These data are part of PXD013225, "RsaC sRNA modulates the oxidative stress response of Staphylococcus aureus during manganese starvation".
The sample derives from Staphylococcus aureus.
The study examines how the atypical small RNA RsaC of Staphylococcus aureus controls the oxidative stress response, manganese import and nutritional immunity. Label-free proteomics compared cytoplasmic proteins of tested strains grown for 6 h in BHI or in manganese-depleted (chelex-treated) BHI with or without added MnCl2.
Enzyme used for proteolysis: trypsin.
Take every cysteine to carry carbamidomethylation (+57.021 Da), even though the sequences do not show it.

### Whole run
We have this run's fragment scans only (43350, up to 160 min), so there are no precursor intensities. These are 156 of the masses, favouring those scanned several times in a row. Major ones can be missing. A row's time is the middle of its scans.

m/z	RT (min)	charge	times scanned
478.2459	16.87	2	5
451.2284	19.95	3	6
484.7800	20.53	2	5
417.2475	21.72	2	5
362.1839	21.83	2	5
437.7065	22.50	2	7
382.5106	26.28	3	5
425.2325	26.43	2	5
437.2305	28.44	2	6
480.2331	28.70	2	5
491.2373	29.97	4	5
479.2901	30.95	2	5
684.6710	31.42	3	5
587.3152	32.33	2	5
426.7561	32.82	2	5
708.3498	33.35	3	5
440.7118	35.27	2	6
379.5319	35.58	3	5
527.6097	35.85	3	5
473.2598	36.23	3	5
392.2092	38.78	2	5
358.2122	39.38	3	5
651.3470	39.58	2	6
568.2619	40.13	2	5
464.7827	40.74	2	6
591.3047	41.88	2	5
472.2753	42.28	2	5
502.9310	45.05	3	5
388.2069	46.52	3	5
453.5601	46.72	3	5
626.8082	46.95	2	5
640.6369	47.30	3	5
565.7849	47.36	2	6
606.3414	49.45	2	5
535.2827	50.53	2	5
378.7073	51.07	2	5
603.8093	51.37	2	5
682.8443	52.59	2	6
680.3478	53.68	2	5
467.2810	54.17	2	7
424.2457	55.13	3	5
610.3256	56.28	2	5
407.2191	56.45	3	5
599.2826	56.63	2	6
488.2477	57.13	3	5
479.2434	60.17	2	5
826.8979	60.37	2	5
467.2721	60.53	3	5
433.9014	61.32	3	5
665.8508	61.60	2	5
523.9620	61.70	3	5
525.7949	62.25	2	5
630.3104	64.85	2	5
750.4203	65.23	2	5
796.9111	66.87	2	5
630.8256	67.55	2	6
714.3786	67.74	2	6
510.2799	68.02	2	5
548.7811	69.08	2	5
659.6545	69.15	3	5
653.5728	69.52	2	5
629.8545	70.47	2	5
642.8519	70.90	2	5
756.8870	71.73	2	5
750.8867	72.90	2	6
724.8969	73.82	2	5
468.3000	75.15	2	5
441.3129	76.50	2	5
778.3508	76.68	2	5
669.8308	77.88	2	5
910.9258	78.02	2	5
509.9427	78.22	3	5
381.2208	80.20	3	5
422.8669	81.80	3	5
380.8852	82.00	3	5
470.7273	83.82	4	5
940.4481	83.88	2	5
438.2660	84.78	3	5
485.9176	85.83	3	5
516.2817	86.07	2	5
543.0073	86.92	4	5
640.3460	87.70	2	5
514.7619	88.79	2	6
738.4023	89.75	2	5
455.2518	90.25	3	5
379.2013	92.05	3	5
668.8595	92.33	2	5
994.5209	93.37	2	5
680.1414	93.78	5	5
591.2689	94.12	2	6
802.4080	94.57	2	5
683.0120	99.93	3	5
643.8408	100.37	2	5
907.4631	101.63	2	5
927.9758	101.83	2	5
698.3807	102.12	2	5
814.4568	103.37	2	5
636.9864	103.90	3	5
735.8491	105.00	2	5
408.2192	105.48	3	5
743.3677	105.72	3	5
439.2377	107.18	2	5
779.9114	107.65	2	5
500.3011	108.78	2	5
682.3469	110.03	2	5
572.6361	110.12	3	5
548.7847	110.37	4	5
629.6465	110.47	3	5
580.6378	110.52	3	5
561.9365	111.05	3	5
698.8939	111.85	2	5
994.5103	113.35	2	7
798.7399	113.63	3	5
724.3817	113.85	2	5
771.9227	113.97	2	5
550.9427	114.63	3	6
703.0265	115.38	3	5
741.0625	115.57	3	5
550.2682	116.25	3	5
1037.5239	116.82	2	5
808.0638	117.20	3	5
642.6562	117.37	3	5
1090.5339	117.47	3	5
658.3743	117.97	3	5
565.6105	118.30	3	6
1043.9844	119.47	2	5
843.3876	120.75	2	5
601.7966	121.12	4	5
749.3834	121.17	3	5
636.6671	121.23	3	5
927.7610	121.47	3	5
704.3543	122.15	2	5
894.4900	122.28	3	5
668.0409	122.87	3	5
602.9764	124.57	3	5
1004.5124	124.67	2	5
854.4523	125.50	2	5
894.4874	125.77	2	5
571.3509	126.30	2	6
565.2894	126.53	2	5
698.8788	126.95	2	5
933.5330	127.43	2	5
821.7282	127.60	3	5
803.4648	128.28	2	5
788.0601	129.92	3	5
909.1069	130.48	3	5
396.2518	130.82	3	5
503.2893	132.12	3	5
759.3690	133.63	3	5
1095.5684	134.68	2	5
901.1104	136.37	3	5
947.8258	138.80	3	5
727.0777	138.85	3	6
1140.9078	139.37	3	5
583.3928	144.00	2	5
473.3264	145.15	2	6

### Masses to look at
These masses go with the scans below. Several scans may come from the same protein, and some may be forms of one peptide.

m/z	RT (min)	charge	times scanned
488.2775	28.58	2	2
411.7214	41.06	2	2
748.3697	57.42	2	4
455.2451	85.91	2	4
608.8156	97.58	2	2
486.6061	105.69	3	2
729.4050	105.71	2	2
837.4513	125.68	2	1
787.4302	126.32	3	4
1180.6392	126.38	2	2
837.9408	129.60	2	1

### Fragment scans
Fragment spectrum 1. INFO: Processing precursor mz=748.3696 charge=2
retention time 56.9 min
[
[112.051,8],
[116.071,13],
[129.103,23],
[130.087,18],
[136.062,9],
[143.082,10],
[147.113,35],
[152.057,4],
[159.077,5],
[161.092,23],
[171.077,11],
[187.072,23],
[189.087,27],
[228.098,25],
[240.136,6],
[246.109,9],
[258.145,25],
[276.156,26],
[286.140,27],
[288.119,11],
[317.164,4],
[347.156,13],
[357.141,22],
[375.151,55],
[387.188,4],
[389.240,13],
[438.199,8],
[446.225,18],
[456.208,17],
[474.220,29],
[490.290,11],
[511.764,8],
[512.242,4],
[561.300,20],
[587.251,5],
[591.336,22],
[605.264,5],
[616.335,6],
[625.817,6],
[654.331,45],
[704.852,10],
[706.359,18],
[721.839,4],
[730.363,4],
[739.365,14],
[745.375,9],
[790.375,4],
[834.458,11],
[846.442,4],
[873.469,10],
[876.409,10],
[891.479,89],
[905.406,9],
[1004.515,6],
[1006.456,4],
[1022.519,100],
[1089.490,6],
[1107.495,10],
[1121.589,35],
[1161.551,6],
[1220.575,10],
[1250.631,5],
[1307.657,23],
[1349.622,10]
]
Proposed peptide: STGEVMGKDTTLEK
How sure: very high
Assigned peaks:
ion	m/z
y9	1022.519
y8	891.479
b4	375.151
y12 2+	654.331
y10	1121.589
y1	147.113
b5	474.220
int. GEV	286.140
b2	189.087
y2	276.156
b3-H2O	228.098
y2-H2O	258.145
a2	161.092
int. GE	187.072
y1-H2O	129.103
y12	1307.657
b4-H2O	357.141
y5	591.336
y10 2+	561.300
y6	706.359
y1-NH3	130.087
a5	446.225
b5-H2O	456.208
p-H2O 2+	739.365
a4	347.156
y3	389.240
y4	490.290
y7	834.458
int. TGE	288.119
b2-H2O	171.077
b12	1220.575
y8-H2O	873.469
b11	1107.495
b13	1349.622
y13 2+	704.852
b9	905.406
b3	246.109
y9 2+	511.764
y9-H2O	1004.515
y11 2+	625.817
b11-H2O	1089.490
y11	1250.631
b6-H2O	587.251
int. TG	159.077
b6	605.264
int. MGK	317.164
int. TGEV	387.188
b10	1006.456
b8	790.375

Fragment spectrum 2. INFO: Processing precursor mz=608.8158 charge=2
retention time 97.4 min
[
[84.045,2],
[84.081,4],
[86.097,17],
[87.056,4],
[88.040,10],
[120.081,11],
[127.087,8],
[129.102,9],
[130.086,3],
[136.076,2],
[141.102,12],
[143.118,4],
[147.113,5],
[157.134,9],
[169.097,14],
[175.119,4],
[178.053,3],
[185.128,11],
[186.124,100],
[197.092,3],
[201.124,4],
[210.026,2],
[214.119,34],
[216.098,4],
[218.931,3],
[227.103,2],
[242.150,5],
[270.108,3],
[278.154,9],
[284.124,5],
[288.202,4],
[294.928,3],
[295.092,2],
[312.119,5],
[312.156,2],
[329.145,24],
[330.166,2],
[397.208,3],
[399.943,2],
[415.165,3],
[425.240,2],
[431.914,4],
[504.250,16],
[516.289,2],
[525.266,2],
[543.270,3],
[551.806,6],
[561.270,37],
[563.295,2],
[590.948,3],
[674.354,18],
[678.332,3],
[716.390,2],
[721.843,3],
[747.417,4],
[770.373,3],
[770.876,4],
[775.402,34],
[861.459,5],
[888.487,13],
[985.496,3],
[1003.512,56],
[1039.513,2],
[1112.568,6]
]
Proposed peptide: NVDITLGPEMK
How sure: very high
Assigned peaks:
ion	m/z
a2	186.124
y9	1003.512
y5	561.270
y7	775.402
b2	214.119
b3	329.145
y6	674.354
imm(L/I)	86.097
y4	504.250
y8	888.487
imm(D)	88.040
y1-H2O	129.102
y2	278.154
int. GPE	284.124
y1	147.113
b3-NH3	312.119
a1	87.056
imm(K-NH3)	84.081
b2-NH3	197.092
int. GPEM	415.165
y9-H2O	985.496
y1-NH3	130.086
int. LGPE	397.208
int. DIT	330.166
int. DIT-H2O	312.156
b5-H2O	525.266
imm(E-H2O)	84.045
int. PE	227.103

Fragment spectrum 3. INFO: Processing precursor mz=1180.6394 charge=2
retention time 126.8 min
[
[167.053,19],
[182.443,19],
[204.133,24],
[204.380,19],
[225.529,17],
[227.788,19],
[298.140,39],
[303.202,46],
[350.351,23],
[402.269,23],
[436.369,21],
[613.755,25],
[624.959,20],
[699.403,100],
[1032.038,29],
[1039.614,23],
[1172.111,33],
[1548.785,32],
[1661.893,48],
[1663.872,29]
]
Proposed peptide: ILATSGTANKLAEYDIPAEVVGK
How sure: high
Assigned peaks:
ion	m/z
y7	699.403
b16	1661.893
y3	303.202
int. PAE	298.140
p-NH3 2+	1172.111
b15	1548.785
y20 2+	1032.038
y2	204.133
y4	402.269

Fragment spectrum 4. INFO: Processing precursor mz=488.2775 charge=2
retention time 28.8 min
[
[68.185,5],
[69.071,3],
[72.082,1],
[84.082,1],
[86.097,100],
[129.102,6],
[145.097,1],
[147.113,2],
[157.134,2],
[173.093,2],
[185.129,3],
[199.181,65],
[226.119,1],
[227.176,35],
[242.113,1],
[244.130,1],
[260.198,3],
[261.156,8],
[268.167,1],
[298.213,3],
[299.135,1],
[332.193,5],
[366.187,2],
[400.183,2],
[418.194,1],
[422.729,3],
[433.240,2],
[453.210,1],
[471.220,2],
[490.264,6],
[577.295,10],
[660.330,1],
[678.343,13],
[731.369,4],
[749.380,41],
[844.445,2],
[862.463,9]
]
Proposed peptide: ILATSGTANK
How sure: very high
Assigned peaks:
ion	m/z
imm(L/I)	86.097
a2	199.181
y8	749.380
b2	227.176
y7	678.343
y6	577.295
y9	862.463
y2	261.156
y1-H2O	129.102
y5	490.264
y3	332.193
y8-H2O	731.369
y9-H2O 2+	422.729
int. LA	185.129
b3	298.213
int. LA-CO	157.134
y8-H2O 2+	366.187
y1	147.113
y4	433.240
int. AT	173.093
y7-H2O	660.330
imm(K-NH3)	84.082
int. AT-CO	145.097
y2-NH3	244.130

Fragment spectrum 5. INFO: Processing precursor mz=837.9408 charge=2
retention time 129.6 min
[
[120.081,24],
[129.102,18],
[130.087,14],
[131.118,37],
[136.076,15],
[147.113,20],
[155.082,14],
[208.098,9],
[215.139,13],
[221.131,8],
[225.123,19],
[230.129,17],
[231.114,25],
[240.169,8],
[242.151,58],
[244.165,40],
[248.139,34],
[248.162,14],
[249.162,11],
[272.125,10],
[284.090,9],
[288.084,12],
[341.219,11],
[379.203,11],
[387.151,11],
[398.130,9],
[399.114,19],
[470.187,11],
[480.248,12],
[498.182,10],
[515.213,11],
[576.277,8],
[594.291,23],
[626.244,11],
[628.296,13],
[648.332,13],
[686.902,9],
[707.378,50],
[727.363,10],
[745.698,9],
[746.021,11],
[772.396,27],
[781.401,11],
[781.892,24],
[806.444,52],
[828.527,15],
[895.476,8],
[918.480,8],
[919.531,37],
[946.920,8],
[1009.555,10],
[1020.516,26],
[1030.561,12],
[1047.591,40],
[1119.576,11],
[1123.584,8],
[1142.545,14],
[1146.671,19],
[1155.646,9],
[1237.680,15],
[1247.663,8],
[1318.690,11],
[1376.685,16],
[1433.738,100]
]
Proposed peptide: IQN(deam)GDVQIVINTMTK
How sure: very high
Assigned peaks:
ion	m/z
y13	1433.738
b2	242.151
y7	806.444
y6	707.378
y9	1047.591
y8	919.531
y14-H2O 2+	772.396
y5	594.291
y1	147.113
b2-NH3	225.123
y10	1146.671
y1-H2O	129.102
y2	248.162
y1-NH3	130.087
b6	628.296
y9-NH3	1030.561
int. N(deam)GD	288.084
y4	480.248
y12	1318.690
y3	379.203
y14 2+	781.401
int. VQI	341.219
int. N(deam)GDV	387.151
int. GDV	272.125
y5-H2O	576.277

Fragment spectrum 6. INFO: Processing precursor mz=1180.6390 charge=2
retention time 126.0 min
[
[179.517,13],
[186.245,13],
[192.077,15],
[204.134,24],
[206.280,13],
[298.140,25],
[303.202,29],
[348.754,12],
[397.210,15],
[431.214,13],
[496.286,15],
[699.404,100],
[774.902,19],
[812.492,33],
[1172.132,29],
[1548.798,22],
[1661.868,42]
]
Same precursor as scan 3. Shared peaks include scan 3's b15, b16, y2, y3 and y7.
Proposed peptide: ILATSGTANKLAEYDIPAEVVGK
How sure: low
Assigned peaks:
ion	m/z
y7	699.404
b16	1661.868
y8	812.492
y3	303.202
p-NH3 2+	1172.132
int. PAE	298.140
y2	204.134
b15	1548.798
b15 2+	774.902
int. DIPA	397.210

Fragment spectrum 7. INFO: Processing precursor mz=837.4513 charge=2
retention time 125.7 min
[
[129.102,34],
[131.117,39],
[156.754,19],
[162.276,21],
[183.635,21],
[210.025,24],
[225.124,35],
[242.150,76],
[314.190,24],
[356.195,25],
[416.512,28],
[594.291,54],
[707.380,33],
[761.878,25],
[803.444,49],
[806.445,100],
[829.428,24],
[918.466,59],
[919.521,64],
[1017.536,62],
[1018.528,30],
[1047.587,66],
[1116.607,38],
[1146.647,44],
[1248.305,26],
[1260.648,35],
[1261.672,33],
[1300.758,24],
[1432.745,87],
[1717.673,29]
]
Against scan 5, the neutral mass is about 0.98 Da lighter. Recurring here: scan 5's b2, y5, y6, y7, y8, y9 and y10. Shifted by that mass: scan 5's y13 to 1432.745.
Proposed peptide: IQNGDVQIVINTMTK
How sure: very high
Assigned peaks:
ion	m/z
y7	806.445
y13	1432.745
b2	242.150
y9	1047.587
y8	919.521
y5	594.291
y10	1146.647
b2-NH3	225.124
y1-H2O	129.102
y6	707.380
y11	1261.672
b3	356.195

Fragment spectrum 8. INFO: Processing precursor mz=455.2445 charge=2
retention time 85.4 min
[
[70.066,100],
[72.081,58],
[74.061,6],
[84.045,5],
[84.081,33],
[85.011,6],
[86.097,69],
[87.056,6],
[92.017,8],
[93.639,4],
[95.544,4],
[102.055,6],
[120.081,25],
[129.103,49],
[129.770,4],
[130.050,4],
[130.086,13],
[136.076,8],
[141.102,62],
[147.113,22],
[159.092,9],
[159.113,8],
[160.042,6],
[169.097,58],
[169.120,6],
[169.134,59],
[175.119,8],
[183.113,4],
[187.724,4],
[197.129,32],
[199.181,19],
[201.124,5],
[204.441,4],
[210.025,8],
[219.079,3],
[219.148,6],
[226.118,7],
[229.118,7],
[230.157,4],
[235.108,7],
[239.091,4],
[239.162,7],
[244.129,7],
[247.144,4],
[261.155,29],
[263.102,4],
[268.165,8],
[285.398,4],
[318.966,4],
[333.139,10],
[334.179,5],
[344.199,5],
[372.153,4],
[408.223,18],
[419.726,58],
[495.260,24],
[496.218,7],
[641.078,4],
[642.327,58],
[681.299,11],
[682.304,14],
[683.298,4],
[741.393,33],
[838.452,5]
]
Proposed peptide: APVFSFNK
How sure: very high
Assigned peaks:
ion	m/z
imm(P)	70.066
a2	141.102
int. PV-CO	169.134
y7 2+	419.726
y5	642.327
imm(V)	72.081
b2	169.097
y1-H2O	129.103
imm(K-NH3)	84.081
y6	741.393
int. PV	197.129
y2	261.155
imm(F)	120.081
y4	495.260
y1	147.113
y3	408.223
y1-NH3	130.086
b3	268.165
int. FS	235.108
int. FSFN	496.218
y2-NH3	244.129
imm(N)	87.056
int. VF-CO	219.148
y7	838.452
int. VFS	334.179
int. PVF	344.199
int. VF	247.144

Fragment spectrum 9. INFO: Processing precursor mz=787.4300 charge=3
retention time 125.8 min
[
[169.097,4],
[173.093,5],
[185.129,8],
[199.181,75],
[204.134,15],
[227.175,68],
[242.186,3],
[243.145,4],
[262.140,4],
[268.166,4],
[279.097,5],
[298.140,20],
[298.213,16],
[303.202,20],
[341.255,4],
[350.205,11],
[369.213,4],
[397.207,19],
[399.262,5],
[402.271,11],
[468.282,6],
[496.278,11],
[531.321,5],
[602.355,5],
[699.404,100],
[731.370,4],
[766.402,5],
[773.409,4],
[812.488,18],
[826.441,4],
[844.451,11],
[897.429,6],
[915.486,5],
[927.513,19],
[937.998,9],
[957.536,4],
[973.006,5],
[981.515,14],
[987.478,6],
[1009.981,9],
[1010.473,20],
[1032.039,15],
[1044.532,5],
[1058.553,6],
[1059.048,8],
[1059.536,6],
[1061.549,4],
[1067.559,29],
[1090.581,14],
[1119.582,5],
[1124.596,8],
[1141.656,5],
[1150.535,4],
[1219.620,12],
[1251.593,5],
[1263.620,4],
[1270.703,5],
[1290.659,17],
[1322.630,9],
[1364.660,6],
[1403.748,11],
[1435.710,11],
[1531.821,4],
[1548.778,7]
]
The same neutral mass as scan 3, in a different charge state. Shared peaks include scan 3's b15, y2, y3, y4, y7 and y20 2+.
Proposed peptide: ILATSGTANKLAEYDIPAEVVGK
How sure: very high
Assigned peaks:
ion	m/z
y7	699.404
a2	199.181
b2	227.175
y21 2+	1067.559
y3	303.202
int. PAE	298.140
int. DIPA	397.207
y9	927.513
y8	812.488
y12	1290.659
b3	298.213
y2	204.134
y20 2+	1032.039
y10	1090.581
y19 2+	981.515
y11	1219.620
int. PAEVV	496.278
y4	402.271
y7 2+	350.205
y13	1403.748
y18 2+	937.998
y21-NH3 2+	1059.048
int. LA	185.129
b15	1548.778
b5-H2O	468.282
y21-H2O 2+	1058.553
int. YD	279.097
b18 2+	915.486
b13	1270.703
b4	399.262
y6	602.355
int. AT	173.093
b12	1141.656
y19-NH3 2+	973.006
b10	957.536
int. PA	169.097
int. NK	243.145
int. KL	242.186

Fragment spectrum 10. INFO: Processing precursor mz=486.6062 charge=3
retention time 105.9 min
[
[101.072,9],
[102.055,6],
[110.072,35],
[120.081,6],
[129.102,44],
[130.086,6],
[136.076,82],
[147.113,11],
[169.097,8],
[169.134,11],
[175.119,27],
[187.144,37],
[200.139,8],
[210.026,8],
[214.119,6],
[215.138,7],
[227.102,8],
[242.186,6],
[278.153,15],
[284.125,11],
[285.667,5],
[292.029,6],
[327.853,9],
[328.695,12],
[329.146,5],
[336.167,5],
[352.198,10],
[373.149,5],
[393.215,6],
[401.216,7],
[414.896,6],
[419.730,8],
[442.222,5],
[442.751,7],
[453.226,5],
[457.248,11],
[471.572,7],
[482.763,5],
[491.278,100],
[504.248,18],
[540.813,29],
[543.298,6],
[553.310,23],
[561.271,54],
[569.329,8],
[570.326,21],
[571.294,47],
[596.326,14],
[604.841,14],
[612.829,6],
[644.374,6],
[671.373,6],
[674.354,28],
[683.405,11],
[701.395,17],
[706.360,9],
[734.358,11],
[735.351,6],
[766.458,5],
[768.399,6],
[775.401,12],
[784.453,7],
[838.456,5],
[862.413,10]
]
Compared with scan 2, the neutral mass is about 241.18 Da heavier. Recurring here: scan 2's y1, y2, y4, y5, y6 and y7. Moved by the same mass: that scan's b3 to 570.326 (b5 here).
Proposed peptide: LKNVDITLGPEMK
How sure: very high
Assigned peaks:
ion	m/z
y5	561.271
y1-H2O	129.102
y6	674.354
b5	570.326
y4	504.248
y2	278.153
y7	775.401
int. GPE	284.125
b6	683.405
y1	147.113
b7	784.453
b2	242.186
y1-NH3	130.086
imm(E)	102.055
b5 2+	285.667
int. NVD	329.146

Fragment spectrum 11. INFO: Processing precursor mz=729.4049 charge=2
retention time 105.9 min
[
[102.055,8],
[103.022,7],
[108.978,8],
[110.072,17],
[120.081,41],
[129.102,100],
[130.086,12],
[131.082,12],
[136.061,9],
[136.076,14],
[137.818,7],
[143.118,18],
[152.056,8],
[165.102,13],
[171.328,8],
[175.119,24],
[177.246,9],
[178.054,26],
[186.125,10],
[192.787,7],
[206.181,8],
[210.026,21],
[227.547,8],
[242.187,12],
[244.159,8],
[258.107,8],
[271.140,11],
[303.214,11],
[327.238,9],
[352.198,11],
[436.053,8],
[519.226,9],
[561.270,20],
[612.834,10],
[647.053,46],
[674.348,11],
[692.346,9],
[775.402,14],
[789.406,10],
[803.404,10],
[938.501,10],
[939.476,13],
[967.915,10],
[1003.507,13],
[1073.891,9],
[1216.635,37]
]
Same neutral mass as scan 10, at another charge and at about the same time. Shared peaks include scan 10's b2, y5, y6 and y7.
Proposed peptide: LKNVDITLGPEMK
How sure: high
Assigned peaks:
ion	m/z
y1-H2O	129.102
y11	1216.635
y5	561.270
y7	775.402
y9	1003.507
b2	242.187
y1-NH3	130.086
y6	674.348
imm(E)	102.055

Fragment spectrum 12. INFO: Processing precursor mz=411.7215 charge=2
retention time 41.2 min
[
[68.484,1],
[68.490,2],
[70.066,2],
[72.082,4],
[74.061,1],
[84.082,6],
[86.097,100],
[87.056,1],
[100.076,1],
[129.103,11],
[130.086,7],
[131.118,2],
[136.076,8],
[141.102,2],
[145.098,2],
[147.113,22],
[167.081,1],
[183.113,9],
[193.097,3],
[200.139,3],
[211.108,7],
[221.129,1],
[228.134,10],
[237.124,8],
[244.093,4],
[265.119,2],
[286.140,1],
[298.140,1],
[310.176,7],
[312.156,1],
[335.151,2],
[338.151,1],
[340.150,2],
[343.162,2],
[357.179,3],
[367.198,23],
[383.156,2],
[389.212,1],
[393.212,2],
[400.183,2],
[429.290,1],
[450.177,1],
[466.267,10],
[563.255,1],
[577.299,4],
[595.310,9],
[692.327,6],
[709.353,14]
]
Proposed peptide: LNEVGYK
How sure: very high
Assigned peaks:
ion	m/z
imm(L/I)	86.097
y3	367.198
y1	147.113
y6	709.353
y1-H2O	129.103
b2	228.134
y4	466.267
y5	595.310
imm(Y)	136.076
y1-NH3	130.086
b2-NH3	211.108
y2	310.176
imm(K-NH3)	84.082
y6-NH3	692.327
int. NE	244.093
y5-H2O	577.299
imm(V)	72.082
a2	200.139
b3	357.179
b3-NH3	340.150
int. NEV	343.162
int. NEVG	400.183
int. EVG	286.140
imm(N)	87.056

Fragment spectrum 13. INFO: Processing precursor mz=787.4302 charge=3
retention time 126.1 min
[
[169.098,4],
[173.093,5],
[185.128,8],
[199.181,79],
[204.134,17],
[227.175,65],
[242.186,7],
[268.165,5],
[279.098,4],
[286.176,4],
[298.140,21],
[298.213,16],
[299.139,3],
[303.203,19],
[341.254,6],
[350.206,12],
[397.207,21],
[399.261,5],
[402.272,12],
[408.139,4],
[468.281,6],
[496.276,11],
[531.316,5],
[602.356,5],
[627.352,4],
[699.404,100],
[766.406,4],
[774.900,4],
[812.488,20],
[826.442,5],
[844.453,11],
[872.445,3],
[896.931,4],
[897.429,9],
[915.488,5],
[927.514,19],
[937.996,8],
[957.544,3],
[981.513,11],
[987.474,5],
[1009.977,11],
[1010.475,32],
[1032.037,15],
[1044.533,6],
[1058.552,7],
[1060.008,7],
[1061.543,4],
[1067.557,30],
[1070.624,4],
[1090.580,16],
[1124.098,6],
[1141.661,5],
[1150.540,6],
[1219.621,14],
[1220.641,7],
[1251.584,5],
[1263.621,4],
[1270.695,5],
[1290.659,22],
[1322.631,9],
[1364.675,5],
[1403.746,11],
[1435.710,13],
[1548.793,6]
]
Same precursor as scan 9 and at about the same time. Recurring here: scan 9's y10, y11, y12, y13, y18 2+, y19 2+, y20 2+ and y21 2+.
Proposed peptide: ILATSGTANKLAEYDIPAEVVGK
How sure: very high
Assigned peaks:
ion	m/z
y7	699.404
a2	199.181
b2	227.175
y21 2+	1067.557
y12	1290.659
int. PAE	298.140
int. DIPA	397.207
y8	812.488
y3	303.203
y9	927.514
y2	204.134
b3	298.213
y10	1090.580
y20 2+	1032.037
y11	1219.621
y4	402.272
y7 2+	350.206
y13	1403.746
int. PAEVV	496.276
y19 2+	981.513
y18 2+	937.996
int. LA	185.128
y21-H2O 2+	1058.552
int. KL	242.186
b15	1548.793
y22 2+	1124.098
b5-H2O	468.281
b18 2+	915.488
b13	1270.695
b12	1141.661
b4	399.261
y5	531.316
int. AT	173.093
y6	602.356
b15 2+	774.900
b11	1070.624
y3-NH3	286.176
int. YD	279.098
int. PA	169.098
int. EYD	408.139
b10	957.544

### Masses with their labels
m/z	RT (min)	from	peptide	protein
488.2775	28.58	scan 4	ILATSGTANK	carB
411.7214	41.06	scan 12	LNEVGYK	carB
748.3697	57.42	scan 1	STGEVMGKDTTLEK	carB
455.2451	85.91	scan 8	APVFSFNK	carB
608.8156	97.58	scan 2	NVDITLGPEMK	carB
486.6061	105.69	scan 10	LKNVDITLGPEMK	carB
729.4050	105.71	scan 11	LKNVDITLGPEMK	carB
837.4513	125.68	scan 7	IQNGDVQIVINTMTK	carB
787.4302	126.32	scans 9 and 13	ILATSGTANKLAEYDIPAEVVGK	carB
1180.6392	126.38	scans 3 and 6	ILATSGTANKLAEYDIPAEVVGK	carB
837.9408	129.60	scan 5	IQN(deam)GDVQIVINTMTK	carB

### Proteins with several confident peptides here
- Scans 1, 2, 3, 4, 5, 7, 8, 9, 10, 11, 12 and 13: 8 peptides of Carbamoyl phosphate synthase large chain (carB, P63739). These scans cover residues 885-919, 957-986 and 997-1011 of its 1057 residues. Scan 6 may belong here too.